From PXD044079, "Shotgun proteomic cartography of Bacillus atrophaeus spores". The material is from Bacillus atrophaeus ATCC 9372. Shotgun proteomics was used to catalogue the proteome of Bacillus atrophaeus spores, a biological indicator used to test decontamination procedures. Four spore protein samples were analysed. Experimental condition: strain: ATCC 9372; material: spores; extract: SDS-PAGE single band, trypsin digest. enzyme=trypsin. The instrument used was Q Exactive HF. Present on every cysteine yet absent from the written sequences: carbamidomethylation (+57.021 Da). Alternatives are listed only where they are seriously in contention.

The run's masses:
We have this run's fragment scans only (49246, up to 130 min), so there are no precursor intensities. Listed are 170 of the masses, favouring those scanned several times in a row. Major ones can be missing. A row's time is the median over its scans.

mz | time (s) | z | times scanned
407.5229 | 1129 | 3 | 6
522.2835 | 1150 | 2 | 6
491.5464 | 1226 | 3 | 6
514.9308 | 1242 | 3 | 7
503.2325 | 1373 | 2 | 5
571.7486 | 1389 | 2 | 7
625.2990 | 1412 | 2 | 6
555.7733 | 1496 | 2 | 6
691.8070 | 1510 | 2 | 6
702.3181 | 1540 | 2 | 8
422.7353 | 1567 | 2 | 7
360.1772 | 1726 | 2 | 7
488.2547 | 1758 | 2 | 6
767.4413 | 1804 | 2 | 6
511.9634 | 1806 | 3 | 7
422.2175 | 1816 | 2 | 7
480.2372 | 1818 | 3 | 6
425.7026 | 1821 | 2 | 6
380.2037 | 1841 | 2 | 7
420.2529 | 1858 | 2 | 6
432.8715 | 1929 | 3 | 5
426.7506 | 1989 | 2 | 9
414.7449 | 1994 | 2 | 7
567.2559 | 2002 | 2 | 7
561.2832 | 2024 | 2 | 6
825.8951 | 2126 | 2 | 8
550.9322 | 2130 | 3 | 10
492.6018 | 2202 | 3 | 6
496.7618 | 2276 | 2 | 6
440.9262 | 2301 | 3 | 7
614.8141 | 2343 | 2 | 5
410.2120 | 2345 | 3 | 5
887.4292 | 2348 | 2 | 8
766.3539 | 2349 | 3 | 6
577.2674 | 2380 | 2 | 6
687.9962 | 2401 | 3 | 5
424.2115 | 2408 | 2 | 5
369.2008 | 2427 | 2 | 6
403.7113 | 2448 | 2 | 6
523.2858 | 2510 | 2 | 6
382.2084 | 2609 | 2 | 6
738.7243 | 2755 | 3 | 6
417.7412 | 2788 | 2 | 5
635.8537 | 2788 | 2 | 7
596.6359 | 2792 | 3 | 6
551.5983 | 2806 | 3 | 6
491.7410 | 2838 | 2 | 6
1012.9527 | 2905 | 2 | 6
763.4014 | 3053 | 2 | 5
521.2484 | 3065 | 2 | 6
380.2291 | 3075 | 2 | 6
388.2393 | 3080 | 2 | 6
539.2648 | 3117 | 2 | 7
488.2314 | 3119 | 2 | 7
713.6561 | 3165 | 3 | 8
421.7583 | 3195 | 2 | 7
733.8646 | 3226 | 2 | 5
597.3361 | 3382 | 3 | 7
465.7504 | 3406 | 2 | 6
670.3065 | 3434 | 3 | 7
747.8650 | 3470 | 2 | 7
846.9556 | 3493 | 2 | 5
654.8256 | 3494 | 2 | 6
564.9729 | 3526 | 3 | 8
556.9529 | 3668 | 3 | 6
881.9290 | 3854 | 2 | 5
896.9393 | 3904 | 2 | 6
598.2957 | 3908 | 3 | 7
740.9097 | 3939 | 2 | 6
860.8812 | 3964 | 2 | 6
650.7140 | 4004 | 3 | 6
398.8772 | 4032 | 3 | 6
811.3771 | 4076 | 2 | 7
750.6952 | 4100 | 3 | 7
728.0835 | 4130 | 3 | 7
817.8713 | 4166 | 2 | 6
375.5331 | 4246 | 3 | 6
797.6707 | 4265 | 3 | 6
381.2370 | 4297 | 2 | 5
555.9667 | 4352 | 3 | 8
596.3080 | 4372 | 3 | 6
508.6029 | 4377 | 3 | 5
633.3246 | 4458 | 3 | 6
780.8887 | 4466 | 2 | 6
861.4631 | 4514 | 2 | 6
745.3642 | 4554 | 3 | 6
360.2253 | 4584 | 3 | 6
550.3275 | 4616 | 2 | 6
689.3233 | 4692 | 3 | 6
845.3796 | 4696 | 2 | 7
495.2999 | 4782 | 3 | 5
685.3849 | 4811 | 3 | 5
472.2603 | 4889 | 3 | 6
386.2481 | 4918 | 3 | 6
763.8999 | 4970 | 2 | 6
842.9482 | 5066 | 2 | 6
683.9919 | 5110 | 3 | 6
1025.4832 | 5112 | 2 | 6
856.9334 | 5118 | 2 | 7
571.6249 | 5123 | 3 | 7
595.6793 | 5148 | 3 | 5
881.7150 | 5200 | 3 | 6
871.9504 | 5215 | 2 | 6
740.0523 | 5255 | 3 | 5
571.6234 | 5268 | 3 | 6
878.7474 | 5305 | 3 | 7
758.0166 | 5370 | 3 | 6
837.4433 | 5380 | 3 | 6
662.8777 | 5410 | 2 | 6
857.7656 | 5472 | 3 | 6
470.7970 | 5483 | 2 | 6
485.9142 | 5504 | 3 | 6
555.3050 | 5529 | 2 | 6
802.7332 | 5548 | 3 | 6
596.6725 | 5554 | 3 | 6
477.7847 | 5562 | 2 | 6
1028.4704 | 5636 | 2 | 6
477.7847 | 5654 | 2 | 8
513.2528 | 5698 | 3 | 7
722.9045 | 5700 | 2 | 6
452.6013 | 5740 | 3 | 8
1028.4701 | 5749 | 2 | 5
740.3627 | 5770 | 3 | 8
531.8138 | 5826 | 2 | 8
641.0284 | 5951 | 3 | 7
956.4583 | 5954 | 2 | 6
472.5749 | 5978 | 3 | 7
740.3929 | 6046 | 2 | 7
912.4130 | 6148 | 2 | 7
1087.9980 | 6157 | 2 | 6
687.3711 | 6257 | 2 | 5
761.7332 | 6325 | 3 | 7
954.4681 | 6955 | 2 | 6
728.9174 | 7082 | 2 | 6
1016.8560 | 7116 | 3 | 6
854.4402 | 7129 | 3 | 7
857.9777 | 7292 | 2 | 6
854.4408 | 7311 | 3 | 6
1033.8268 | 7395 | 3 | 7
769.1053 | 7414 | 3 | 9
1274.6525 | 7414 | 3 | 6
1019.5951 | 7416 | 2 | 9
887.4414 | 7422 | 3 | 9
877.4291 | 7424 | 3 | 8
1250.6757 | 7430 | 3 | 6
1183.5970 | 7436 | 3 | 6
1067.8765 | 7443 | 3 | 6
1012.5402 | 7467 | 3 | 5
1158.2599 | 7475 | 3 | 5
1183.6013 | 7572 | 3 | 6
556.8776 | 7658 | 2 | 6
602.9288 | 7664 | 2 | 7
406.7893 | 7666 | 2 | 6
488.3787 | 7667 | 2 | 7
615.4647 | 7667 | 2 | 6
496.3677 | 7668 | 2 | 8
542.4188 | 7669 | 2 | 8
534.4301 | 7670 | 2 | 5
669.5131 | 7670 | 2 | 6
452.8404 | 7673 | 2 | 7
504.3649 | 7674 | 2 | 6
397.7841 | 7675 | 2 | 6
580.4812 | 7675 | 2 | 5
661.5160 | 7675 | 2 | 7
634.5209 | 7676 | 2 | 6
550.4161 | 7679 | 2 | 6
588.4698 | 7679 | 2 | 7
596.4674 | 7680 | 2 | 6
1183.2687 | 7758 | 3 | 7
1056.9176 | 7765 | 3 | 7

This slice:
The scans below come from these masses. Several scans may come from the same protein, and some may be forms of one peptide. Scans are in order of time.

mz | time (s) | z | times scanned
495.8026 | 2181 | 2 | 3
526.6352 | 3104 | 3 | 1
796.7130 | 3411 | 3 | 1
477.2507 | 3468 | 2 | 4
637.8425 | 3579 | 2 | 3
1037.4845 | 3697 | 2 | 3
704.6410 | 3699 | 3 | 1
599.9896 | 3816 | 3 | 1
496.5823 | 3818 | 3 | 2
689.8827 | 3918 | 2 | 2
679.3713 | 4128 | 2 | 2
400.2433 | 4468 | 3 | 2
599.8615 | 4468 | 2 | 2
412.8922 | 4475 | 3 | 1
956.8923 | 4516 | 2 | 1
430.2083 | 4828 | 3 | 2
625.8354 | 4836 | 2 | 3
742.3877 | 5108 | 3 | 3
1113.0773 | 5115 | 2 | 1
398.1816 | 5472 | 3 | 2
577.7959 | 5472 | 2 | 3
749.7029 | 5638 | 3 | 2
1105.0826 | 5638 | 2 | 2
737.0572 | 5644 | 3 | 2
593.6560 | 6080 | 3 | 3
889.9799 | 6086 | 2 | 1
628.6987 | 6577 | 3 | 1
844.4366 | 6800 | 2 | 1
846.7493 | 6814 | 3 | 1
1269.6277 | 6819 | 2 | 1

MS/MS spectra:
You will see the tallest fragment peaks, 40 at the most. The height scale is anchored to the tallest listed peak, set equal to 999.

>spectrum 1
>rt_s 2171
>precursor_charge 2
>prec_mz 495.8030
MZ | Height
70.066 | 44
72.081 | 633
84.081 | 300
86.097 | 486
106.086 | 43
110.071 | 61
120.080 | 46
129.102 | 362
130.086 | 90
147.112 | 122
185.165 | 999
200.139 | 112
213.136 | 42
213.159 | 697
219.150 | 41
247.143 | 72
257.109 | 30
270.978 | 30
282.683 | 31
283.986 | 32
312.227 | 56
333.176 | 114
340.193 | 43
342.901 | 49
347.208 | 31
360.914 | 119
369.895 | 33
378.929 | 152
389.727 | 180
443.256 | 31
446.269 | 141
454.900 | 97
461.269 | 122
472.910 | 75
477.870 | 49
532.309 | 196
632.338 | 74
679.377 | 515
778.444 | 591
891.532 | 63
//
What each peak is:
  147.112 y1 +K
  333.176 y3 +GE
  461.269 y4 +K
  532.309 y5 +A
  679.377 y6 +F
  340.193 y6++
  778.444 y7 +V
  389.727 y7++
  891.532 y8 +L
  446.269 y8++
  213.159 b2 +VL
  312.227 b3 +V
  129.102 y1-H2O
  130.086 y1-NH3
  443.256 y4-H2O
  185.165 a2
  200.139 AK internal
  219.150 VF-CO internal
  247.143 VF internal
  347.208 FAK internal
  72.081 imm V
  84.081 imm K-NH3
  86.097 imm L/I
  120.080 imm F
Candidate: VLVFAKGEK [almost certain, 99%]
Source protein: Large ribosomal subunit protein uL1 (rplA, A0ABM5M3P5)

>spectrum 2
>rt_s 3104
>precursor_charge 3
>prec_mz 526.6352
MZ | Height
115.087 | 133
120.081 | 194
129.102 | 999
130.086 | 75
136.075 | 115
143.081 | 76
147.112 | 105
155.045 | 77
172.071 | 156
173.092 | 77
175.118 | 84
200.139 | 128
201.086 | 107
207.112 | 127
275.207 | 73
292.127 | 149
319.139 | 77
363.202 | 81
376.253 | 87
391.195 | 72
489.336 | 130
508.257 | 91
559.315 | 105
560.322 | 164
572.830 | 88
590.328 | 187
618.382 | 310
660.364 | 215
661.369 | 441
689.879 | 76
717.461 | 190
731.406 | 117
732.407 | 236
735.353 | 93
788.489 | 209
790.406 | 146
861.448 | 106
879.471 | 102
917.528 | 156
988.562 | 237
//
What each peak is:
  147.112 y1 +K
  275.207 y2 +K
  376.253 y3 +T
  489.336 y4 +L
  618.382 y5 +E
  788.489 y7 +AV
  917.528 y8 +E
  988.562 y9 +A
  572.830 y11++ +GV
  689.879 y13++ +AY
  200.139 b2 +AK
  590.328 b6
  661.369 b7 +A
  790.406 b8 +E
  861.448 b9 +A
  129.102 y1-H2O
  130.086 y1-NH3
  173.092 AE-CO internal
  201.086 AE internal
  292.127 AYG internal
  363.202 KAY internal
  391.195 AYGV internal
  136.075 imm Y
Candidate: AKAYGVAEAVELTKK [almost certain, 99%]
Source protein: Large ribosomal subunit protein uL1 (rplA, A0ABM5M3P5)

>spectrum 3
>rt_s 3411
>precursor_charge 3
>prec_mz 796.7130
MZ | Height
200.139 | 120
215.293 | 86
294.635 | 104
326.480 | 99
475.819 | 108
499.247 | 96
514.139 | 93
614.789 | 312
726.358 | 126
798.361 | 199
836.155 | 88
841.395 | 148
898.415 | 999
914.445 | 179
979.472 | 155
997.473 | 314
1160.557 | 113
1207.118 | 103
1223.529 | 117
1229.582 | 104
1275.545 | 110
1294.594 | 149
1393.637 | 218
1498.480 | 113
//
What each peak is:
  726.358 y6
  841.395 y7 +D
  898.415 y8 +G
  997.473 y9 +V
  499.247 y9++
  1160.557 y10 +Y
  914.445 b9
  614.789 b13++
  979.472 y9-H2O
  200.139 KA internal
Candidate: GEKAKEAEAAGADYVGDSDYITK [highly likely, 90%]
Source protein: Large ribosomal subunit protein uL1 (rplA, A0ABM5M3P5)

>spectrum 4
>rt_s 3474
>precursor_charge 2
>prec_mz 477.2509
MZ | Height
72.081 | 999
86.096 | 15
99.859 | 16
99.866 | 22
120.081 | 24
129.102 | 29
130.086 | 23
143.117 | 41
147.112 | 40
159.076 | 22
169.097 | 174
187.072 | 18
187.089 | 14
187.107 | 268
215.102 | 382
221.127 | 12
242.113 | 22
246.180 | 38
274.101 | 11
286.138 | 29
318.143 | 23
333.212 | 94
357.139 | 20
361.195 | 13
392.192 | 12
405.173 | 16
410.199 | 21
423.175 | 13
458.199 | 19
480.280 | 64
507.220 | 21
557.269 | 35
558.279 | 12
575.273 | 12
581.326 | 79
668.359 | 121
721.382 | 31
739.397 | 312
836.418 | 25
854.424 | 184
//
What each peak is:
  147.112 y1 +K
  246.180 y2 +V
  333.212 y3 +S
  480.280 y4 +F
  581.326 y5 +T
  668.359 y6 +S
  739.397 y7 +A
  854.424 y8 +D
  215.102 b2 +VD
  286.138 b3 +A
  129.102 y1-H2O
  130.086 y1-NH3
  721.382 y7-H2O
  361.195 y7-H2O++
  836.418 y8-H2O
  187.107 a2
  159.076 AS internal
  187.072 DA internal
  274.101 DAS internal
  72.081 imm V
  120.081 imm F
Candidate: VDASTFSVK [almost certain, 99%]
Source protein: Large ribosomal subunit protein uL1 (rplA, A0ABM5M3P5)

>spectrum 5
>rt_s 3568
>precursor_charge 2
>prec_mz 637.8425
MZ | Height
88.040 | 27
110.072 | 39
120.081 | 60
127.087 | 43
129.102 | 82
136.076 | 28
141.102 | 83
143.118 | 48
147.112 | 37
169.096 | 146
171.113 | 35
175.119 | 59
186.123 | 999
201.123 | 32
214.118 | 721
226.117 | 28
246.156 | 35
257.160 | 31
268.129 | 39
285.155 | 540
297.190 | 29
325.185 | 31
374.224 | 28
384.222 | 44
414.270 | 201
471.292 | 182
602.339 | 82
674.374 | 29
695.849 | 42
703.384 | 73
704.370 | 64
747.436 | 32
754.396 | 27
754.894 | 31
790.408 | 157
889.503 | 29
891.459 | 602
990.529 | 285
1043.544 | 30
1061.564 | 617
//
What each peak is:
  147.112 y1 +K
  414.270 y4 +PGI
  471.292 y5 +G
  703.384 y7 +TM
  790.408 y8 +S
  891.459 y9 +T
  990.529 y10 +V
  1061.564 y11 +A
  214.118 b2 +NV
  285.155 b3 +A
  384.222 b4 +V
  129.102 y1-H2O
  1043.544 y11-H2O
  268.129 b3-NH3
  186.123 a2
  257.160 a3
  143.118 VA-CO internal
  171.113 VA internal
  201.123 VT internal
  325.185 GPGI internal
Candidate: NVAVTSTMGPGIK [almost certain, 99%]
Source protein: Large ribosomal subunit protein uL1 (rplA, A0ABM5M3P5)

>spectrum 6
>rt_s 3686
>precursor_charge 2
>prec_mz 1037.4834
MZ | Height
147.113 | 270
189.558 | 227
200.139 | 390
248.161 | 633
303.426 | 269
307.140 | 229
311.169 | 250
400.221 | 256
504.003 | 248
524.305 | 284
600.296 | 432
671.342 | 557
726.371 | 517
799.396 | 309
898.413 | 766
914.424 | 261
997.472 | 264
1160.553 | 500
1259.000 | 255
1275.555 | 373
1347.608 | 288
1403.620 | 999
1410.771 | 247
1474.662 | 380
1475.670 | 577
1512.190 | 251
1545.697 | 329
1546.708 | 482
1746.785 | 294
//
Against scan 3, this peptide measures about 314.16 Da lighter. Recurring here: scan 3's y6, y8, y9 and y10.
What each peak is:
  147.113 y1 +K
  248.161 y2 +T
  524.305 y4 +YI
  726.371 y6 +SD
  898.413 y8 +GD
  997.472 y9 +V
  1160.553 y10 +Y
  1275.555 y11 +D
  1403.620 y13 +GA
  1474.662 y14 +A
  1545.697 y15 +A
  200.139 b2 +AK
  400.221 b4 +EA
  600.296 b6 +EA
  671.342 b7 +A
  799.396 b9 +GA
  914.424 b10 +D
  311.169 b3-H2O
  1475.670 y14 isotope
  1546.708 y15 isotope
Candidate: AKEAEAAGADYVGDSDYITK [almost certain, 99%]
Source protein: Large ribosomal subunit protein uL1 (rplA, A0ABM5M3P5)

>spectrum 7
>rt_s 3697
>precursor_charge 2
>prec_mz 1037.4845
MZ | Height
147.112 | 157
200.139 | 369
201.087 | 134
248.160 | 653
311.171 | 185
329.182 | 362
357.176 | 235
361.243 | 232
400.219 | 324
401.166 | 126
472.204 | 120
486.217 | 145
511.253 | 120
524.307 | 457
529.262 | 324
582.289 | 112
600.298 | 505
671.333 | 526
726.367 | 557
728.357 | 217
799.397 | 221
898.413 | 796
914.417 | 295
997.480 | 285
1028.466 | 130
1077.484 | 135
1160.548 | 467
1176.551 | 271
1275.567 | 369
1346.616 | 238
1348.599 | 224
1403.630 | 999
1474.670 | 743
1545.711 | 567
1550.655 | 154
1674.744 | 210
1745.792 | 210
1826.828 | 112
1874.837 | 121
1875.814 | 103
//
The same precursor as scan 6 and at about the same time. Shared peaks include that scan's y6, y8, y9, y10, y11, y13, y14 and y15.
What each peak is:
  147.112 y1 +K
  248.160 y2 +T
  361.243 y3 +I
  524.307 y4 +Y
  726.367 y6 +SD
  898.413 y8 +GD
  997.480 y9 +V
  1160.548 y10 +Y
  1275.567 y11 +D
  1346.616 y12 +A
  1403.630 y13 +G
  1474.670 y14 +A
  1545.711 y15 +A
  1674.744 y16 +E
  1745.792 y17 +A
  1874.837 y18 +E
  200.139 b2 +AK
  329.182 b3 +E
  400.219 b4 +A
  529.262 b5 +E
  600.298 b6 +A
  671.333 b7 +A
  728.357 b8 +G
  799.397 b9 +A
  914.417 b10 +D
  1077.484 b11 +Y
  1176.551 b12 +V
  1348.599 b14 +GD
  1550.655 b16 +SD
  311.171 b3-H2O
  511.253 b5-H2O
  582.289 b6-H2O
  1028.466 prec-H2O++
  201.087 EA internal
  401.166 EAEA internal
Candidate: AKEAEAAGADYVGDSDYITK [almost certain, 99%]
Source protein: Large ribosomal subunit protein uL1 (rplA, A0ABM5M3P5)

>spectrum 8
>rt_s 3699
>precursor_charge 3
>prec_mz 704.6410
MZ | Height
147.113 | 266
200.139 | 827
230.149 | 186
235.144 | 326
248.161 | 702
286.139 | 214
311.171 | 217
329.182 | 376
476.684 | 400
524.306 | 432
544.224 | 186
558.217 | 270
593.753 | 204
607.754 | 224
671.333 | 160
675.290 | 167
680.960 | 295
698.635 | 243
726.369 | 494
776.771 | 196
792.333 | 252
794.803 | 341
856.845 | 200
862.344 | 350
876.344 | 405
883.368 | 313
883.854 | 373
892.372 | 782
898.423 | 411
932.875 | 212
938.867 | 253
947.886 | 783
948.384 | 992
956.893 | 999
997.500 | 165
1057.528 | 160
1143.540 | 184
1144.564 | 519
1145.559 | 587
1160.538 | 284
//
Compared with scan 7, the neutral mass is about 37.95 Da heavier. The peaks in common include scan 7's b7, y1, y2, y4, y6, y8, y9 and y10.
What each peak is:
  147.113 y1 +K
  248.161 y2 +T
  524.306 y4 +YI
  726.369 y6 +SD
  898.423 y8 +GD
  997.500 y9 +V
  1160.538 y10 +Y
  792.333 y15++
  856.845 y16++ +E
  892.372 y17++ +A
  956.893 y18++ +E
  680.960 y19+++ +K
  200.139 b2 +AK
  329.182 b3 +E
  671.333 b7
  476.684 b10++ +GAD(ca)
  558.217 b11++ +Y
  607.754 b12++ +V
  794.803 b16++
  876.344 b17++ +Y
  932.875 b18++ +I
  230.149 y2-H2O
  1143.540 y10-NH3
  883.368 y17-H2O++
  883.854 y17-NH3++
  947.886 y18-H2O++
  948.384 y18-NH3++
  311.171 b3-H2O
  698.635 prec-H2O+++
Candidate: AKEAEAAGADYVGDSDYITK + a calcium ion in place of two protons (+37.947 Da) (site open) [highly likely, 90%]
Source protein: Large ribosomal subunit protein uL1 (rplA, A0ABM5M3P5)

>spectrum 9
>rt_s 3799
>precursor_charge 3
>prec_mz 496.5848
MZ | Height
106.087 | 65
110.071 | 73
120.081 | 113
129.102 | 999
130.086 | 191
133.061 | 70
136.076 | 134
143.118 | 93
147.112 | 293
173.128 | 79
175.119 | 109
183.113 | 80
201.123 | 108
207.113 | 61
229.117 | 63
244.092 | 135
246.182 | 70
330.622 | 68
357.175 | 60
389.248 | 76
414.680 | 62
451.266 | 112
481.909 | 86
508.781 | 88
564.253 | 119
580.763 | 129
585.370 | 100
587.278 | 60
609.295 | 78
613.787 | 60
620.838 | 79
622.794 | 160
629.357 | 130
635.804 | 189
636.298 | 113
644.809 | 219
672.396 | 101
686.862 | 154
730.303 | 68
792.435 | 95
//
What each peak is:
  147.112 y1 +K
  609.295 y11++
  644.809 y12++ +A
  414.680 b8++
  564.253 b11++ +AVE
  129.102 y1-H2O
  130.086 y1-NH3
  635.804 y12-H2O++
  636.298 y12-NH3++
  183.113 b2-NH3
  136.076 imm Y
Candidate: AKAYGVAEAVELTK with a calcium ion in place of two protons (+37.947 Da) (unlocalised) [about even, 40%]
Source protein: Large ribosomal subunit protein uL1 (rplA, A0ABM5M3P5), if the peptide is right

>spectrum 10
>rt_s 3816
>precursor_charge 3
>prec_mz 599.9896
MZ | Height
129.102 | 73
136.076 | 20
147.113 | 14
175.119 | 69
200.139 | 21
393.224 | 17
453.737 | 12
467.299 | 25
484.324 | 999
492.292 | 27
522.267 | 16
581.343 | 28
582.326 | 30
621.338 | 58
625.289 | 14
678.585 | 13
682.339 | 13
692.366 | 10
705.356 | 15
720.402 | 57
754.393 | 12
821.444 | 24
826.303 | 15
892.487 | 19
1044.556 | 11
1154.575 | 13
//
What each peak is:
  175.119 y1 +R
  393.224 y3 +AF
  492.292 y4 +V
  621.338 y5 +E
  720.402 y6 +V
  821.444 y7 +T
  892.487 y8 +A
  1154.575 y10 +FD
  453.737 b8++
Candidate: KTNTAKFDATVEVAFR [almost certain, 99%]
Source protein: Large ribosomal subunit protein uL1 (rplA, A0ABM5M3P5)

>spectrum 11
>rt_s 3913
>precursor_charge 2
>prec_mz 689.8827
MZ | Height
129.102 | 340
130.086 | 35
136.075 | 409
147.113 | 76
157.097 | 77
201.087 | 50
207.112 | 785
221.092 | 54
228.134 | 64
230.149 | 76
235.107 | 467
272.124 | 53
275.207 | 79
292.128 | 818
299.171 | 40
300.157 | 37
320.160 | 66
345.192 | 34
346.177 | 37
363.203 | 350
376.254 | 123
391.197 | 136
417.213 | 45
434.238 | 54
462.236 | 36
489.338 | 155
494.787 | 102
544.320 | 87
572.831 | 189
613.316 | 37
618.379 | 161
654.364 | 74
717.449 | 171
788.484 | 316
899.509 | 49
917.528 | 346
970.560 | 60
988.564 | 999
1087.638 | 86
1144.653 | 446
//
Against scan 2, this peptide measures about 199.13 Da lighter. Shared peaks include scan 2's y2, y3, y4, y5, y7, y8, y9 and y11++. Moved by the same mass: that scan's b6 to 391.197 (b4 here), b7 to 462.236 (b5 here).
What each peak is:
  147.113 y1 +K
  275.207 y2 +K
  376.254 y3 +T
  489.338 y4 +L
  618.379 y5 +E
  717.449 y6 +V
  788.484 y7 +A
  917.528 y8 +E
  988.564 y9 +A
  494.787 y9++
  1087.638 y10 +V
  544.320 y10++
  1144.653 y11 +G
  572.831 y11++
  654.364 y12++ +Y
  235.107 b2 +AY
  292.128 b3 +G
  391.197 b4 +V
  462.236 b5 +A
  129.102 y1-H2O
  130.086 y1-NH3
  899.509 y8-H2O
  970.560 y9-H2O
  207.112 a2
  363.203 a4
  434.238 a5
  157.097 GV internal
  201.087 AE internal
  221.092 YG internal
  228.134 GVA internal
  230.149 TK internal
  272.124 AEA internal
  300.157 VAE internal
  320.160 YGV internal
  136.075 imm Y
Candidate: AYGVAEAVELTKK [almost certain, 99%]
Source protein: Large ribosomal subunit protein uL1 (rplA, A0ABM5M3P5)

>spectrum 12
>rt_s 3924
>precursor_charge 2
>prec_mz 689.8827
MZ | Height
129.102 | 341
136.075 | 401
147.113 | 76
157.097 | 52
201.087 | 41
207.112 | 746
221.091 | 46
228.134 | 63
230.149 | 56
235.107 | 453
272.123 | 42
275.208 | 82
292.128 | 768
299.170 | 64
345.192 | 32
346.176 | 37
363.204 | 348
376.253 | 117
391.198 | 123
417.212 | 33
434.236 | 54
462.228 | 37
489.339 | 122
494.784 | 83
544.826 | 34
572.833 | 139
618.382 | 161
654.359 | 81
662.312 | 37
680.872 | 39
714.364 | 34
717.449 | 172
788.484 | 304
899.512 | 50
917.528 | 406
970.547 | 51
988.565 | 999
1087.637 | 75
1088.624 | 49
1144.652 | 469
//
The same precursor as scan 11 and at about the same time. The peaks in common include scan 11's y7, y8, y9, y9++, y10, y11, y11++ and y12++.
What each peak is:
  147.113 y1 +K
  275.208 y2 +K
  376.253 y3 +T
  489.339 y4 +L
  618.382 y5 +E
  717.449 y6 +V
  788.484 y7 +A
  917.528 y8 +E
  988.565 y9 +A
  494.784 y9++
  1087.637 y10 +V
  1144.652 y11 +G
  572.833 y11++
  654.359 y12++ +Y
  235.107 b2 +AY
  292.128 b3 +G
  391.198 b4 +V
  462.228 b5 +A
  662.312 b7 +EA
  129.102 y1-H2O
  899.512 y8-H2O
  970.547 y9-H2O
  207.112 a2
  363.204 a4
  434.236 a5
  680.872 prec-H2O++
  157.097 GV internal
  201.087 AE internal
  221.091 YG internal
  228.134 GVA internal
  230.149 TK internal
  272.123 AEA internal
  136.075 imm Y
Candidate: AYGVAEAVELTKK [almost certain, 99%]
Source protein: Large ribosomal subunit protein uL1 (rplA, A0ABM5M3P5)

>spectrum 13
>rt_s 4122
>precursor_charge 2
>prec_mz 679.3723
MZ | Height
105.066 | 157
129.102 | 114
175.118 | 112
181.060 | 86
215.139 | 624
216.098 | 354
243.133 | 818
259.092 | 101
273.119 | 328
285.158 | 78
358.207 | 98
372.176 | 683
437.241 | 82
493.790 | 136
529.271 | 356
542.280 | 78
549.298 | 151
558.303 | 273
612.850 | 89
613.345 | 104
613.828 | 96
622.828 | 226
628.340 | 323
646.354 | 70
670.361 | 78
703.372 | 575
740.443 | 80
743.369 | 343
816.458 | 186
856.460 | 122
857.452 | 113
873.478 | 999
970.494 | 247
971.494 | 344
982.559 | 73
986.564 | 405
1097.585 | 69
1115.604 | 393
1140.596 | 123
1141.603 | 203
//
What each peak is:
  646.354 y5
  703.372 y6 +G
  816.458 y7 +L
  873.478 y8 +G
  437.241 y8++
  986.564 y9 +L
  493.790 y9++
  1115.604 y10 +E
  558.303 y10++
  622.828 y11++ +E
  243.133 b2 +LE
  372.176 b3 +E
  542.280 b5 +LG
  612.850 b11++
  628.340 y5-H2O
  856.460 y8-NH3
  1097.585 y10-H2O
  549.298 y10-H2O++
  613.828 y11-H2O++
  215.139 a2
  670.361 prec-H2O++
  259.092 EE internal
Candidate: LEELGLGLRKDD [almost certain, 99%]
Source protein: DNA-directed RNA polymerase subunit alpha (rpoA, A0ABM5M3N7)

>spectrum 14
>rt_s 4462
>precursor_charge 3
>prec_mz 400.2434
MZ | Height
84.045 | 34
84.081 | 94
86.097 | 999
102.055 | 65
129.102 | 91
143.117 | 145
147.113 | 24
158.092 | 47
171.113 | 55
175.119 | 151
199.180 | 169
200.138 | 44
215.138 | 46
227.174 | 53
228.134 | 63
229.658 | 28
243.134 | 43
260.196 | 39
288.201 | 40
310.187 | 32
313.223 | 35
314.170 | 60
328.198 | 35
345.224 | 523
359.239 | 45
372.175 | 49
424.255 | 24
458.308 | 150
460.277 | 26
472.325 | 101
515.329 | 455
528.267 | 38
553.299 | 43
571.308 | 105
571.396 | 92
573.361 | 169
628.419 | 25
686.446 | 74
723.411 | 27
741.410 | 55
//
What each peak is:
  175.119 y1 +R
  288.201 y2 +L
  345.224 y3 +G
  458.308 y4 +L
  229.658 y4++
  515.329 y5 +G
  200.138 b2 +AK
  313.223 b3 +L
  571.308 b5 +EE
  741.410 b7 +LG
  158.092 y1-NH3
  328.198 y3-NH3
  424.255 b4-H2O
  553.299 b5-H2O
  143.117 LG-CO internal
  171.113 LG internal
  215.138 LE-CO internal
  228.134 GLG internal
  243.134 LE internal
  372.175 LEE internal
  84.045 imm E-H2O
  84.081 imm K-NH3
  86.097 imm L/I
  102.055 imm E
Candidate: AKLEELGLGLR [almost certain, 99%]
Source protein: DNA-directed RNA polymerase subunit alpha (rpoA, A0ABM5M3N7)

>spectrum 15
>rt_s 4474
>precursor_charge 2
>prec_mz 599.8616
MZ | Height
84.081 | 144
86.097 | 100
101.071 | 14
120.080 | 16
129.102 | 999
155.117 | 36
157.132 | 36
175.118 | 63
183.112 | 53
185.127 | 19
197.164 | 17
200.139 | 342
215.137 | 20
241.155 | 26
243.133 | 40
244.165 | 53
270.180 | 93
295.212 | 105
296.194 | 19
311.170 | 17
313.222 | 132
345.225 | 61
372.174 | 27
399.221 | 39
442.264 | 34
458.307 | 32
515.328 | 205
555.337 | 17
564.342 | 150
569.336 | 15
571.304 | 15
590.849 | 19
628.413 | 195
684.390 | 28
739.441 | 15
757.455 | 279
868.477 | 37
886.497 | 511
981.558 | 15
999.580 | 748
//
Same neutral mass as scan 14, at another charge and at about the same time. Shared peaks include scan 14's b2, b3, b5, y1, y3, y4 and y5.
What each peak is:
  175.118 y1 +R
  345.225 y3 +GL
  458.307 y4 +L
  515.328 y5 +G
  628.413 y6 +L
  757.455 y7 +E
  886.497 y8 +E
  999.580 y9 +L
  564.342 y10++ +K
  200.139 b2 +AK
  313.222 b3 +L
  442.264 b4 +E
  571.304 b5 +E
  684.390 b6 +L
  739.441 y7-H2O
  555.337 y10-H2O++
  183.112 b2-NH3
  295.212 b3-H2O
  296.194 b3-NH3
  590.849 prec-H2O++
  215.137 LE-CO internal
  243.133 LE internal
  372.174 LEE internal
  84.081 imm K-NH3
  86.097 imm L/I
Candidate: AKLEELGLGLR [almost certain, 99%]
Source protein: DNA-directed RNA polymerase subunit alpha (rpoA, A0ABM5M3N7)

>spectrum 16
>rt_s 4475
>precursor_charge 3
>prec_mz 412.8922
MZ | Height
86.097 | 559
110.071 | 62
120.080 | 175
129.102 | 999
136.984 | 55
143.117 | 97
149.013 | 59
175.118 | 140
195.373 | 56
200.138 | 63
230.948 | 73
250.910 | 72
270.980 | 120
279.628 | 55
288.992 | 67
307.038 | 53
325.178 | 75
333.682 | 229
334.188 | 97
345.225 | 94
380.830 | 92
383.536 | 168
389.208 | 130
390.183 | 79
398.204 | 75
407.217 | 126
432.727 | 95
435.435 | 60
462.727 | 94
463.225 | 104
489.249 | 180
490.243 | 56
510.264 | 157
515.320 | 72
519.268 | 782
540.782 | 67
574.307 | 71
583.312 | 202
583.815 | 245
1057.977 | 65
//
Against scan 15, this peptide measures about 37.95 Da heavier. Shared peaks include scan 15's b2, y1, y3 and y5. Moved by the same mass, divided by the ion's charge: that scan's y10++ to 583.312.
What each peak is:
  175.118 y1 +R
  345.225 y3 +GL
  515.320 y5 +GL
  398.204 y7++ +E(ca)L
  462.727 y8++ +E
  519.268 y9++ +L
  583.312 y10++ +K
  200.138 b2 +AK
  390.183 b7++
  510.264 y9-H2O++
  574.307 y10-H2O++
  407.217 prec-NH3+++
  86.097 imm L/I
  463.225 y8++ isotope
  583.815 y10++ isotope
Candidate: AKLEELGLGLR with a calcium ion in place of two protons (+37.947 Da); the site is not settled [highly likely, 90%]
Source protein: DNA-directed RNA polymerase subunit alpha (rpoA, A0ABM5M3N7)

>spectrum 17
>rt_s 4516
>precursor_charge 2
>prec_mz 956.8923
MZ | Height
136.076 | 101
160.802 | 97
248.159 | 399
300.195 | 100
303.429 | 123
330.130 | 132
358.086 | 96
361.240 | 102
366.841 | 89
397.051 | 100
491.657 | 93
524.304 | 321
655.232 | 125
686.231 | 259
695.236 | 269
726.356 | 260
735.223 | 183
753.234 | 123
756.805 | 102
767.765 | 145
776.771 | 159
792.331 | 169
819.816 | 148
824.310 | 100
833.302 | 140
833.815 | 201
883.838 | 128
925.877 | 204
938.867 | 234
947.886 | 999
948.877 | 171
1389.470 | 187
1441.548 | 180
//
What each peak is:
  248.159 y2 +TK
  361.240 y3 +I
  524.304 y4 +Y
  726.356 y6 +SD
  756.805 y14++
  792.331 y15++ +A
  330.130 b3 +EAE
  753.234 b8
  1389.470 b14
  735.223 b8-H2O
  947.886 prec-H2O++
  136.076 imm Y
Candidate: EAEAAGADYVGDSDYITK and a calcium ion in place of two protons (+37.947 Da), position not fixed by the fragments [about even, 40%]
Source protein: Large ribosomal subunit protein uL1 (rplA, A0ABM5M3P5), if the peptide is right

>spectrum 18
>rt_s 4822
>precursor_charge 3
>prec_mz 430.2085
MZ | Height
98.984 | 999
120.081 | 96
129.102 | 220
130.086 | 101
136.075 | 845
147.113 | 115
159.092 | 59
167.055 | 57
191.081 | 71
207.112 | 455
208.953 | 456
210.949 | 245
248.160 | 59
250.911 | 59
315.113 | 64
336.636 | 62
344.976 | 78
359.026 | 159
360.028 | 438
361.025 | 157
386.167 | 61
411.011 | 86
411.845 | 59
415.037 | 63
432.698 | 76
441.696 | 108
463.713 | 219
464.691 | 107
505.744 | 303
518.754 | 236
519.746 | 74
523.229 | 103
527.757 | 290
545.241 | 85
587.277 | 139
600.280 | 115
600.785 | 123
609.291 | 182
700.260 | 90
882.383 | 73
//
What each peak is:
  147.113 y1 +K
  248.160 y2 +T
  527.757 y10++
  609.291 y11++ +Y
  700.260 b7
  129.102 y1-H2O
  130.086 y1-NH3
  518.754 y10-H2O++
  600.280 y11-H2O++
  207.112 a2
  136.075 imm Y
  600.785 y11-H2O++ isotope
Candidate: AYGVAEAVELTK + a calcium ion in place of two protons (+37.947 Da) (site open) [about even, 40%]
Source protein: Large ribosomal subunit protein uL1 (rplA, A0ABM5M3P5), if the peptide is right

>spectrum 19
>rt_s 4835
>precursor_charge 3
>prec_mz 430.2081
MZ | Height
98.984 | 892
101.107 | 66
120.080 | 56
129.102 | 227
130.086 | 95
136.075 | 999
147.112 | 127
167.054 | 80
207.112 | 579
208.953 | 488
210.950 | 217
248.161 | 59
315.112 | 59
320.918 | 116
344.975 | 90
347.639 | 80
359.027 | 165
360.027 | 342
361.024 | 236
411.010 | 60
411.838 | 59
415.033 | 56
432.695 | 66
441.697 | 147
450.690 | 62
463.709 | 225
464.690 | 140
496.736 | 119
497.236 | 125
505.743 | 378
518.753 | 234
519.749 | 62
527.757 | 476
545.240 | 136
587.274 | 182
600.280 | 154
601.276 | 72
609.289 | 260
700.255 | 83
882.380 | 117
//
What each peak is:
  147.112 y1 +K
  248.161 y2 +T
  527.757 y10++
  609.289 y11++ +Y
  700.255 b7
  129.102 y1-H2O
  130.086 y1-NH3
  518.753 y10-H2O++
  600.280 y11-H2O++
  207.112 a2
  101.107 imm K
  136.075 imm Y
Candidate: AYGVAEAVELTK plus a calcium ion in place of two protons (+37.947 Da), site not determined [about even, 40%]
Source protein: Large ribosomal subunit protein uL1 (rplA, A0ABM5M3P5), if the peptide is right

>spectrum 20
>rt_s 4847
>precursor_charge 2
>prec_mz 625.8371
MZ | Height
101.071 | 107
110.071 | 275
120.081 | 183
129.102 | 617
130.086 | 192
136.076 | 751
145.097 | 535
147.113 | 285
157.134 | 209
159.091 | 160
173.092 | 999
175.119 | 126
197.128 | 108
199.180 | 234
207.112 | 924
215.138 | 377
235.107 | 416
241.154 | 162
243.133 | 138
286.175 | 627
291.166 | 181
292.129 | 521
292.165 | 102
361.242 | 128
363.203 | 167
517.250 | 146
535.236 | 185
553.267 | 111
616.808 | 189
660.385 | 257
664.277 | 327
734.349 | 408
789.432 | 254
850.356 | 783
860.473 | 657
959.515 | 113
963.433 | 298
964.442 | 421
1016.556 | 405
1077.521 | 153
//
Against scan 11, this peptide measures about 128.09 Da lighter. Recurring here: scan 11's b2, b3 and y1. Shifted by that mass: scan 11's y4 to 361.242 (y3 here), y7 to 660.385 (y6 here), y8 to 789.432 (y7 here), y9 to 860.473 (y8 here), y11 to 1016.556 (y10 here).
What each peak is:
  147.113 y1 +K
  361.242 y3 +LT
  660.385 y6 +AVE
  789.432 y7 +E
  860.473 y8 +A
  1016.556 y10 +GV
  235.107 b2 +AY
  292.129 b3 +G
  129.102 y1-H2O
  130.086 y1-NH3
  207.112 a2
  136.076 imm Y
Candidate: AYGVAEAVELTK [almost certain, 99%]
Source protein: Large ribosomal subunit protein uL1 (rplA, A0ABM5M3P5)
Further peaks fit a co-eluting peptide: TALLWEDESGK (2+, m/z 624.81): b2 173.092, b3 286.175, y3 291.166, y5 535.236, y6 664.277, y7 850.356, y8 963.433

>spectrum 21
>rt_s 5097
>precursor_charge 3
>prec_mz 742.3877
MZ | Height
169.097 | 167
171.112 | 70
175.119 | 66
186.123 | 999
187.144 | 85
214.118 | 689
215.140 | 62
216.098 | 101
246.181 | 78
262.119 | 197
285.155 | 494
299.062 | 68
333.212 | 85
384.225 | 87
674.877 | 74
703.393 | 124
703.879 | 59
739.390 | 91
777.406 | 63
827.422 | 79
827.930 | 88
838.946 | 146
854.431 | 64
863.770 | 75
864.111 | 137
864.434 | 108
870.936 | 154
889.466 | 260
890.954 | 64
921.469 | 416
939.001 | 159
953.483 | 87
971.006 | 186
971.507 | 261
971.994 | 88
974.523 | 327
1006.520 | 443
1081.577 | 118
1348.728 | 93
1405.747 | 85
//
Compared with scan 5, this peptide measures about 950.47 Da heavier. Shared peaks include scan 5's b2, b3 and b4.
What each peak is:
  246.181 y2 +VK
  333.212 y3 +S
  739.390 y7
  854.431 y8 +D
  953.483 y9 +V
  1081.577 y10 +K
  1348.728 y13 +PGI
  674.877 y13++
  1405.747 y14 +G
  703.393 y14++
  827.422 y16++ +TM(ox)
  870.936 y17++ +S
  921.469 y18++ +T
  971.006 y19++ +V
  1006.520 y20++ +A
  214.118 b2 +NV
  285.155 b3 +A
  384.225 b4 +V
  838.946 y17-CH4SO++
  889.466 y18-CH4SO++
  939.001 y19-CH4SO++
  974.523 y20-CH4SO++
  864.434 b18-H2O++
  186.123 a2
  171.112 VA internal
  827.930 y16++ isotope
  971.507 y19++ isotope
Candidate: NVAVTSTM(ox)GPGIKVDASTFSVK [almost certain, 99%]
Source protein: Large ribosomal subunit protein uL1 (rplA, A0ABM5M3P5)

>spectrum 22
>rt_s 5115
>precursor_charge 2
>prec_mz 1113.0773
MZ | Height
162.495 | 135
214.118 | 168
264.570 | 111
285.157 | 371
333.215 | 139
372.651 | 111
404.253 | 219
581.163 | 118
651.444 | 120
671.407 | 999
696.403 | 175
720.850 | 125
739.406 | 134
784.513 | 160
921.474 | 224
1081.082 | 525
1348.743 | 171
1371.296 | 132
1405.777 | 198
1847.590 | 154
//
The same neutral mass as scan 21, at another charge and at about the same time. Shared peaks include that scan's b2, b3, y3, y7, y13, y14 and y18++.
What each peak is:
  333.215 y3 +SVK
  739.406 y7
  1348.743 y13
  1405.777 y14 +G
  921.474 y18++
  214.118 b2 +NV
  285.157 b3 +A
  1081.082 prec-CH4SO++
Candidate: NVAVTSTM(ox)GPGIKVDASTFSVK [highly likely, 90%]
Source protein: Large ribosomal subunit protein uL1 (rplA, A0ABM5M3P5)

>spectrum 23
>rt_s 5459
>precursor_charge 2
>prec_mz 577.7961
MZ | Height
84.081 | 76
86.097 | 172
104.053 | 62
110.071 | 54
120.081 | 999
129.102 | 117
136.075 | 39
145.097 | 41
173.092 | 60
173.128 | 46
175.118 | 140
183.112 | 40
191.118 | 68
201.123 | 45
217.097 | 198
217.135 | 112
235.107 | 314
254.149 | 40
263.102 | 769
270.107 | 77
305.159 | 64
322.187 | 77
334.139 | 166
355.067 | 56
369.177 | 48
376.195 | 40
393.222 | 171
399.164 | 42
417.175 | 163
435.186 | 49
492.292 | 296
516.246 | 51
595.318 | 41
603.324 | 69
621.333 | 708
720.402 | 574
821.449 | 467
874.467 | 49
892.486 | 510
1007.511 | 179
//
Relative to scan 10, the neutral mass is about 643.37 Da lighter. Shared peaks include that scan's y1, y3, y4, y5, y6, y7 and y8.
What each peak is:
  175.118 y1 +R
  322.187 y2 +F
  393.222 y3 +A
  492.292 y4 +V
  621.333 y5 +E
  720.402 y6 +V
  821.449 y7 +T
  892.486 y8 +A
  1007.511 y9 +D
  263.102 b2 +FD
  334.139 b3 +A
  435.186 b4 +T
  305.159 y2-NH3
  376.195 y3-NH3
  603.324 y5-H2O
  874.467 y8-H2O
  417.175 b4-H2O
  516.246 b5-H2O
  235.107 a2
  145.097 AT-CO internal
  173.092 AT internal
  173.128 TV-CO internal
  183.112 TV-H2O internal
  201.123 TV internal
  120.081 imm F
Candidate: FDATVEVAFR [almost certain, 99%]
Source protein: Large ribosomal subunit protein uL1 (rplA, A0ABM5M3P5)

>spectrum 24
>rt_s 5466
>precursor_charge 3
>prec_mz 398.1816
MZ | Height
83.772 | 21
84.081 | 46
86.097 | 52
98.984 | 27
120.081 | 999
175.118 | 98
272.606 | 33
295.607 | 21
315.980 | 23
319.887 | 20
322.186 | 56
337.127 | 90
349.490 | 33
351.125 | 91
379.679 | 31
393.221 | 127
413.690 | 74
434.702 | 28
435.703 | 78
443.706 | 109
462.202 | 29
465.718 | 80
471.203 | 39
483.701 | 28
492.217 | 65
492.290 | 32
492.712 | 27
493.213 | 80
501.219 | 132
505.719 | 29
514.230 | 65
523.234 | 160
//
Compared with scan 23, this peptide measures about 37.95 Da heavier. Shared peaks include that scan's y1, y2, y3 and y4.
What each peak is:
  175.118 y1 +R
  322.186 y2 +F
  393.221 y3 +A
  492.290 y4 +V
  379.679 y6++ +VE(ca)
  465.718 y8++ +AT
  523.234 y9++ +D
  514.230 y9-H2O++
  120.081 imm F
Candidate: FDATVEVAFR with a calcium ion in place of two protons (+37.947 Da); the site is not settled [highly likely, 90%]
Source protein: Large ribosomal subunit protein uL1 (rplA, A0ABM5M3P5)

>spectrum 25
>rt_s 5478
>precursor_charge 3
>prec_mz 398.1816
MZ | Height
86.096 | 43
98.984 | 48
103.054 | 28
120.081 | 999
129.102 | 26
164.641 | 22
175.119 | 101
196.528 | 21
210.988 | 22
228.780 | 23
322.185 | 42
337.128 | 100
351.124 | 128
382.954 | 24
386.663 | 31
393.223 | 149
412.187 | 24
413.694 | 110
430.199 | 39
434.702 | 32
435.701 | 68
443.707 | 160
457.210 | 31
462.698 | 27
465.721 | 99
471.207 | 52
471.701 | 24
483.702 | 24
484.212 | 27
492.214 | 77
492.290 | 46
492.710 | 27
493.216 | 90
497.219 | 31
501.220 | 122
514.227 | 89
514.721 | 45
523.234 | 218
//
The same precursor as scan 24 and at about the same time. Shared peaks include that scan's y1, y2, y3, y4, y8++ and y9++.
What each peak is:
  175.119 y1 +R
  322.185 y2 +F
  393.223 y3 +A
  492.290 y4 +V
  430.199 y7++ +TVE(ca)
  465.721 y8++ +A
  523.234 y9++ +D
  457.210 y8-NH3++
  514.227 y9-H2O++
  514.721 y9-NH3++
  120.081 imm F
Candidate: FDATVEVAFR and a calcium ion in place of two protons (+37.947 Da), position not fixed by the fragments [highly likely, 90%]
Source protein: Large ribosomal subunit protein uL1 (rplA, A0ABM5M3P5)

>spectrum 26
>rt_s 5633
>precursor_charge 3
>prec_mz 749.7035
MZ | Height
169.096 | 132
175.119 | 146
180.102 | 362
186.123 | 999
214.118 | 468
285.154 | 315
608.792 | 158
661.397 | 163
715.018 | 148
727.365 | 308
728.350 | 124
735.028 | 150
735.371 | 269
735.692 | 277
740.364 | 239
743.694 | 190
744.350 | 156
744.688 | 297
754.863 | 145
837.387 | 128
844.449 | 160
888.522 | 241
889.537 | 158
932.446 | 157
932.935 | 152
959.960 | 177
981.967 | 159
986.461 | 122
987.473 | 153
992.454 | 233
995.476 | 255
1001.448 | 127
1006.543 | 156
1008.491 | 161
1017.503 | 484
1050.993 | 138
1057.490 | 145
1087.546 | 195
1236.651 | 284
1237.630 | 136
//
What each peak is:
  932.446 y18++
  981.967 y19++ +V
  1017.503 y20++ +A
  214.118 b2 +NV
  285.154 b3 +A
  754.863 b15++
  1001.448 b20++
  1050.993 b21++ +V
  1008.491 y20-H2O++
  992.454 b20-H2O++
  186.123 a2
  743.694 prec-H2O+++
Candidate: NVAVTSTMGPGIKVDASTFSVK, carrying a calcium ion in place of two protons (+37.947 Da) at an undetermined site [about even, 40%]
Source protein: Large ribosomal subunit protein uL1 (rplA, A0ABM5M3P5), if the peptide is right

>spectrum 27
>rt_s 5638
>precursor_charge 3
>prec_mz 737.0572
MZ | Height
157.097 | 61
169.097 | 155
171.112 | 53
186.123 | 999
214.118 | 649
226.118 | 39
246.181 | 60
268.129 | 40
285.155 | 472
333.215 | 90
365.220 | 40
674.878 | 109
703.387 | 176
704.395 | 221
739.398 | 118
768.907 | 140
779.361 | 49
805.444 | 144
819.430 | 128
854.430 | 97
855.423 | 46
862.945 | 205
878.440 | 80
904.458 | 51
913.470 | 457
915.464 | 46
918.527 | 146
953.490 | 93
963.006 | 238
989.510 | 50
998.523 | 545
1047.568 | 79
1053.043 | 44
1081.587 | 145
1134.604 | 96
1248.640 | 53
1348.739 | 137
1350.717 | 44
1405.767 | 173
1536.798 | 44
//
Against scan 22, the neutral mass is about 15.99 Da lighter. Shared peaks include that scan's b2, b3, y3, y7, y13 and y14. Shifted by that mass, divided by the ion's charge: scan 22's y18++ to 913.470.
What each peak is:
  246.181 y2 +VK
  333.215 y3 +S
  739.398 y7
  854.430 y8 +D
  953.490 y9 +V
  1081.587 y10 +K
  1348.739 y13 +PGI
  674.878 y13++
  1405.767 y14 +G
  703.387 y14++
  1536.798 y15 +M
  768.907 y15++
  819.430 y16++ +T
  862.945 y17++ +S
  913.470 y18++ +T
  963.006 y19++ +V
  998.523 y20++ +A
  214.118 b2 +NV
  285.155 b3 +A
  904.458 y18-H2O++
  989.510 y20-H2O++
  268.129 b3-NH3
  186.123 a2
  171.112 VA internal
Candidate: NVAVTSTMGPGIKVDASTFSVK [almost certain, 99%]
Source protein: Large ribosomal subunit protein uL1 (rplA, A0ABM5M3P5)

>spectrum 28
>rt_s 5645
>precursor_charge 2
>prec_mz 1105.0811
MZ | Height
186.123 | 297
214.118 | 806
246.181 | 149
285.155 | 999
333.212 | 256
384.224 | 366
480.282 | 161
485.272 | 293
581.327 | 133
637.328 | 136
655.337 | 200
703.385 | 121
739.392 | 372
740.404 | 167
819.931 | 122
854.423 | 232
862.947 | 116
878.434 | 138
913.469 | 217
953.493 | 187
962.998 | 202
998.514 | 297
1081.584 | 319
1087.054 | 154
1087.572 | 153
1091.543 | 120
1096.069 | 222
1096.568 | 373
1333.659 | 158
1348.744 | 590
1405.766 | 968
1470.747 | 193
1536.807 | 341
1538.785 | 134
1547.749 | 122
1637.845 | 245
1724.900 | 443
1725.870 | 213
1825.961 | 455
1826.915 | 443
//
The same neutral mass as scan 27, at another charge and at about the same time. Recurring here: scan 27's y13, y14, y14++, y15, y17++, y18++, y19++ and y20++.
What each peak is:
  246.181 y2 +VK
  333.212 y3 +S
  480.282 y4 +F
  581.327 y5 +T
  739.392 y7 +AS
  854.423 y8 +D
  953.493 y9 +V
  1081.584 y10 +K
  1348.744 y13 +PGI
  1405.766 y14 +G
  703.385 y14++
  1536.807 y15 +M
  1637.845 y16 +T
  1724.900 y17 +S
  862.947 y17++
  913.469 y18++ +T
  962.998 y19++ +V
  998.514 y20++ +A
  214.118 b2 +NV
  285.155 b3 +A
  384.224 b4 +V
  485.272 b5 +T
  1470.747 b15
  655.337 b7-H2O
  186.123 a2
  1096.069 prec-H2O++
  1096.568 prec-NH3++
Candidate: NVAVTSTMGPGIKVDASTFSVK [almost certain, 99%]
Source protein: Large ribosomal subunit protein uL1 (rplA, A0ABM5M3P5)

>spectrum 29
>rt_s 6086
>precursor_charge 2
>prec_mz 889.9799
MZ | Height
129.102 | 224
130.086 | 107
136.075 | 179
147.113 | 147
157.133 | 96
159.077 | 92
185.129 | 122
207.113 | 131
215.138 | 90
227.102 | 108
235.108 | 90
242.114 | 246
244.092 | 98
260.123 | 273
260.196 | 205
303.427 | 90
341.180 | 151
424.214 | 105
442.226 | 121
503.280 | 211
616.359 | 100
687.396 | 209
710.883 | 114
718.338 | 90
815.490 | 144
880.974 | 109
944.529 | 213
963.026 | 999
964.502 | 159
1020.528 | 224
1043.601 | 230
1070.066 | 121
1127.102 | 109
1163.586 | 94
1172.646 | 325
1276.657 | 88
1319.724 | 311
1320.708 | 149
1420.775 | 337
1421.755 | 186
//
What each peak is:
  147.113 y1 +K
  260.196 y2 +I
  503.280 y4 +NE
  616.359 y5 +I
  687.396 y6 +A
  815.490 y7 +K
  944.529 y8 +E
  1043.601 y9 +V
  1172.646 y10 +E
  1319.724 y11 +F
  1420.775 y12 +T
  710.883 y12++
  159.077 b2 +TG
  260.123 b3 +T
  1163.586 b11
  1276.657 b12 +I
  129.102 y1-H2O
  130.086 y1-NH3
  242.114 b3-H2O
  341.180 b4-H2O
  442.226 b5-H2O
  718.338 b7-H2O
  880.974 prec-H2O++
  157.133 AI-CO internal
  185.129 AI internal
  244.092 NE internal
Candidate: TGTVTFEVEKAINEIK [almost certain, 99%]
Source protein: Large ribosomal subunit protein uL1 (rplA, A0ABM5M3P5)

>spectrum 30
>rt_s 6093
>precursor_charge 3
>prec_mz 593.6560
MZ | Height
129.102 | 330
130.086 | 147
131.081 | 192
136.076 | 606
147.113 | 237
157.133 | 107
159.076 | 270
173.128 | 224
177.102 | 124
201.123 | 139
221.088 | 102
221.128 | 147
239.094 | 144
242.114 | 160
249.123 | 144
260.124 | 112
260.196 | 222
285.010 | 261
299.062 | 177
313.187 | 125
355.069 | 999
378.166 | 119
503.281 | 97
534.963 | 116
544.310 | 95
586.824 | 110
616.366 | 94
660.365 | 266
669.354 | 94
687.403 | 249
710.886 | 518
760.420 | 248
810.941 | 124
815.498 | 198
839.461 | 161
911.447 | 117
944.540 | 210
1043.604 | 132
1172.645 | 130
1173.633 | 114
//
The same neutral mass as scan 29, at another charge and at about the same time. Shared peaks include scan 29's y4, y5, y6, y7, y8, y9, y10 and y12++.
What each peak is:
  147.113 y1 +K
  260.196 y2 +I
  503.281 y4 +NE
  616.366 y5 +I
  687.403 y6 +A
  815.498 y7 +K
  944.540 y8 +E
  1043.604 y9 +V
  1172.645 y10 +E
  586.824 y10++
  660.365 y11++ +F
  710.886 y12++ +T
  760.420 y13++ +V
  810.941 y14++ +T
  839.461 y15++ +G
  159.076 b2 +TG
  260.124 b3 +T
  129.102 y1-H2O
  130.086 y1-NH3
  242.114 b3-H2O
  131.081 a2
  173.128 TV-CO internal
  201.123 TV internal
  221.128 TF-CO internal
  249.123 TF internal
  378.166 TFE internal
Candidate: TGTVTFEVEKAINEIK [almost certain, 99%]
Source protein: Large ribosomal subunit protein uL1 (rplA, A0ABM5M3P5)

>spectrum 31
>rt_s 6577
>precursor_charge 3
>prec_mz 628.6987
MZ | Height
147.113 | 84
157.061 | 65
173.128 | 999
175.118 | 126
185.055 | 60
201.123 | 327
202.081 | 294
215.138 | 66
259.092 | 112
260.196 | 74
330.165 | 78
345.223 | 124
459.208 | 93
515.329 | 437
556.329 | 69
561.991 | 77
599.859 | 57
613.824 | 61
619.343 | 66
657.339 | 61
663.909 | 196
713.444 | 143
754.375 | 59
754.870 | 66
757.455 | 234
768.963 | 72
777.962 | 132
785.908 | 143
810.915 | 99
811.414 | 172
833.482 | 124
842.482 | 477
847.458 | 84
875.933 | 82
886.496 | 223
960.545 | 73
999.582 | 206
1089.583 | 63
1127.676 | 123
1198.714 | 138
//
Relative to scan 15, this peptide measures about 685.37 Da heavier. Recurring here: scan 15's y1, y3, y5, y7, y8 and y9.
What each peak is:
  175.118 y1 +R
  345.223 y3 +GL
  515.329 y5 +GL
  757.455 y7 +EL
  886.496 y8 +E
  999.582 y9 +L
  1127.676 y10 +K
  1198.714 y11 +A
  599.859 y11++
  663.909 y12++ +K
  713.444 y13++ +V
  777.962 y14++ +E
  842.482 y15++ +E
  561.991 y15+++
  201.123 b2 +SL
  330.165 b3 +E
  459.208 b4 +E
  768.963 y14-H2O++
  833.482 y15-H2O++
  173.128 a2
  259.092 EE internal
Candidate: SLEEVKAKLEELGLGLR [almost certain, 99%]
Source protein: DNA-directed RNA polymerase subunit alpha (rpoA, A0ABM5M3N7)
Further peaks fit a co-eluting peptide: SNLGSLSHELLDVEMLK (3+, m/z 629.00): y1 147.113, b2 202.081, y2 260.196, y5 619.343, y7 847.458, y8 960.545, y9 1089.583

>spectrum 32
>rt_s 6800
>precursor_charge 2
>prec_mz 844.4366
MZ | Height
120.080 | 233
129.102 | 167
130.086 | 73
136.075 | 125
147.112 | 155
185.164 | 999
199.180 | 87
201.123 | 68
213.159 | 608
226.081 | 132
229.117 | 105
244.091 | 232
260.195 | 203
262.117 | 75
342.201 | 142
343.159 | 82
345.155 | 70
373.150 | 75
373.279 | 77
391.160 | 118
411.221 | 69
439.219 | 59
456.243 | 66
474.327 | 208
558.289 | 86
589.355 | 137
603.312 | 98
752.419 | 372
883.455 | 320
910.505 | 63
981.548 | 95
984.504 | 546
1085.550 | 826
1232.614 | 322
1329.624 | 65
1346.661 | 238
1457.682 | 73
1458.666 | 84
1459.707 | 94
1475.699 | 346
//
What each peak is:
  147.112 y1 +K
  260.195 y2 +L
  373.279 y3 +I
  474.327 y4 +T
  589.355 y5 +D
  752.419 y6 +Y
  883.455 y7 +M
  984.504 y8 +T
  1085.550 y9 +T
  1232.614 y10 +F
  1346.661 y11 +N
  1475.699 y12 +E
  213.159 b2 +LV
  342.201 b3 +E
  456.243 b4 +N
  603.312 b5 +F
  129.102 y1-H2O
  130.086 y1-NH3
  1329.624 y11-NH3
  1457.682 y12-H2O
  1458.666 y12-NH3
  439.219 b4-NH3
  185.164 a2
  201.123 VE-CO internal
  226.081 EN-H2O internal
  229.117 VE internal
  244.091 EN internal
  262.117 NF internal
  343.159 VEN internal
  373.150 ENF-H2O internal
  391.160 ENF internal
  120.080 imm F
  136.075 imm Y
Candidate: LVENFTTMYDTILK [almost certain, 99%]
Source protein: Large ribosomal subunit protein uL1 (rplA, A0ABM5M3P5)

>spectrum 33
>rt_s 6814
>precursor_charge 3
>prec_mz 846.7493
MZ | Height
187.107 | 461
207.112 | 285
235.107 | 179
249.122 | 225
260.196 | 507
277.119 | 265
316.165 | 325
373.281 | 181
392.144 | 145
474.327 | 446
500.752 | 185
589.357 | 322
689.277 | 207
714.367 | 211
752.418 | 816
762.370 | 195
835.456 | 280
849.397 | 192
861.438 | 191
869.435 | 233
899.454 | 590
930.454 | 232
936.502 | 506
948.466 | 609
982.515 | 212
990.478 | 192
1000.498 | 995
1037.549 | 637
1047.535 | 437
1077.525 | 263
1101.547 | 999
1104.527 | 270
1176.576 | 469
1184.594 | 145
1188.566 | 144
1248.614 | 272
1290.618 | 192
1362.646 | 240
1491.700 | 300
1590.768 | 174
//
Relative to scan 32, this peptide measures about 850.37 Da heavier. The peaks in common include that scan's y2, y3, y4, y5 and y6.
What each peak is:
  260.196 y2 +LK
  373.281 y3 +I
  474.327 y4 +T
  589.357 y5 +D
  752.418 y6 +Y
  899.454 y7 +M(ox)
  1000.498 y8 +T
  500.752 y8++
  1101.547 y9 +T
  1248.614 y10 +F
  1362.646 y11 +N
  1491.700 y12 +E
  1590.768 y13 +V
  187.107 b2 +VS
  948.466 b8
  1047.535 b9 +V
  1176.576 b10 +E
  1290.618 b11 +N
  835.456 y7-CH4SO
  936.502 y8-CH4SO
  1037.549 y9-CH4SO
  316.165 b3-H2O
  689.277 b6-H2O
  930.454 b8-H2O
  207.112 SF-CO internal
  235.107 SF internal
  249.122 FT internal
  277.119 FE internal
  392.144 FED internal
Candidate: VSFEDEKLVENFTTM(ox)YDTILK [almost certain, 99%]
Source protein: Large ribosomal subunit protein uL1 (rplA, A0ABM5M3P5)

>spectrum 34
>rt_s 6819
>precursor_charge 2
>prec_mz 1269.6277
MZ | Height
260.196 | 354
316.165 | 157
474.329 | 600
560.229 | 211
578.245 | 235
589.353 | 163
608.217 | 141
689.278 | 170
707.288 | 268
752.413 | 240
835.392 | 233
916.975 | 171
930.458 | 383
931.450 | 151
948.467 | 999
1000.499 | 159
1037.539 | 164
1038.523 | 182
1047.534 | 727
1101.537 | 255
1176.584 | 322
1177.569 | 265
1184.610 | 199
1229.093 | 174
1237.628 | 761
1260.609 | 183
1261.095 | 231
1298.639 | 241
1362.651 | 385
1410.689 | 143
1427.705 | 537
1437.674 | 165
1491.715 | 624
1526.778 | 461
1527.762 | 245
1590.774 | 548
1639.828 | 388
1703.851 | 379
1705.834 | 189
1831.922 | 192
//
Same neutral mass as scan 33, at another charge and at about the same time. Recurring here: that scan's y4, y5, y6, y8, y9, y11, y12 and y13.
What each peak is:
  260.196 y2 +LK
  474.329 y4 +TI
  589.353 y5 +D
  752.413 y6 +Y
  1000.499 y8 +TM(ox)
  1101.537 y9 +T
  1362.651 y11 +NF
  1491.715 y12 +E
  1590.774 y13 +V
  1703.851 y14 +L
  1831.922 y15 +K
  1038.523 y17++ +DE
  578.245 b5
  707.288 b6 +E
  835.392 b7 +K
  948.467 b8 +L
  1047.534 b9 +V
  1176.584 b10 +E
  1437.674 b12 +NF
  1427.705 y12-CH4SO
  1526.778 y13-CH4SO
  316.165 b3-H2O
  560.229 b5-H2O
  689.278 b6-H2O
  930.458 b8-H2O
  931.450 b8-NH3
  1260.609 prec-H2O++
  1261.095 prec-NH3++
Candidate: VSFEDEKLVENFTTM(ox)YDTILK [highly likely, 90%]
Source protein: Large ribosomal subunit protein uL1 (rplA, A0ABM5M3P5)

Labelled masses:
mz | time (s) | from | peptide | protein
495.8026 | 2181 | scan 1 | VLVFAKGEK | rplA
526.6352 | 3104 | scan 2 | AKAYGVAEAVELTKK | rplA
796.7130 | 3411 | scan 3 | GEKAKEAEAAGADYVGDSDYITK | rplA
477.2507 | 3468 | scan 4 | VDASTFSVK | rplA
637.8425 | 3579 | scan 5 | NVAVTSTMGPGIK | rplA
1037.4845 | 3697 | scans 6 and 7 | AKEAEAAGADYVGDSDYITK | rplA
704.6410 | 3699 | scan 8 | AKEAEAAGADYVGDSDYITK, carrying a calcium ion in place of two protons (+37.947 Da) at an undetermined site | rplA
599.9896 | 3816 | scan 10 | KTNTAKFDATVEVAFR | rplA
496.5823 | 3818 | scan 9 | AKAYGVAEAVELTK + a calcium ion in place of two protons (+37.947 Da) (site open) (only a guess) | rplA, if the peptide is right
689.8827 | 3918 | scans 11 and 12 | AYGVAEAVELTKK | rplA
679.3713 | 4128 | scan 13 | LEELGLGLRKDD | rpoA
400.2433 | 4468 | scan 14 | AKLEELGLGLR | rpoA
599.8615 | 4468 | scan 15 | AKLEELGLGLR | rpoA
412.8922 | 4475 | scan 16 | AKLEELGLGLR with a calcium ion in place of two protons (+37.947 Da) (unlocalised) | rpoA
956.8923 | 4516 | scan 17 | EAEAAGADYVGDSDYITK with a calcium ion in place of two protons (+37.947 Da); the site is not settled (only a guess) | rplA, if the peptide is right
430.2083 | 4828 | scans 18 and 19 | AYGVAEAVELTK and a calcium ion in place of two protons (+37.947 Da), position not fixed by the fragments (only a guess) | rplA, if the peptide is right
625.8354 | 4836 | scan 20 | AYGVAEAVELTK | rplA
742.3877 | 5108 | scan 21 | NVAVTSTM(ox)GPGIKVDASTFSVK | rplA
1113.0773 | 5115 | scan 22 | NVAVTSTM(ox)GPGIKVDASTFSVK | rplA
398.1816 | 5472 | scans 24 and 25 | FDATVEVAFR + a calcium ion in place of two protons (+37.947 Da) (site open) | rplA
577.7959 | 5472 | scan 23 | FDATVEVAFR | rplA
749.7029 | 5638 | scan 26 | NVAVTSTMGPGIKVDASTFSVK with a calcium ion in place of two protons (+37.947 Da); the site is not settled (only a guess) | rplA, if the peptide is right
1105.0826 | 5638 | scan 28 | NVAVTSTMGPGIKVDASTFSVK | rplA
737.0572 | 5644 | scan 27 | NVAVTSTMGPGIKVDASTFSVK | rplA
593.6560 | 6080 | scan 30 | TGTVTFEVEKAINEIK | rplA
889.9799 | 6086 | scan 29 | TGTVTFEVEKAINEIK | rplA
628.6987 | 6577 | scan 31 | SLEEVKAKLEELGLGLR | rpoA
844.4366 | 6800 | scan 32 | LVENFTTMYDTILK | rplA
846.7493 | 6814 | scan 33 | VSFEDEKLVENFTTM(ox)YDTILK | rplA
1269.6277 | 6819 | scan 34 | VSFEDEKLVENFTTM(ox)YDTILK | rplA

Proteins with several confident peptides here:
- Scans 1, 2, 3, 4, 5, 6, 7, 8, 10, 11, 12, 20, 21, 22, 23, 24, 25, 27, 28, 29, 30, 32, 33 and 34: 14 peptides of Large ribosomal subunit protein uL1 (rplA, A0ABM5M3P5). These scans cover residues 18-47, 75-103, 142-157, 178-198 and 211-232 of its 232 residues. Scans 9, 17, 18, 19 and 26 may belong here too.
- Scans 13, 14, 15, 16 and 31: 3 peptides of DNA-directed RNA polymerase subunit alpha (rpoA, A0ABM5M3N7). These scans cover residues 295-314 of its 314 residues.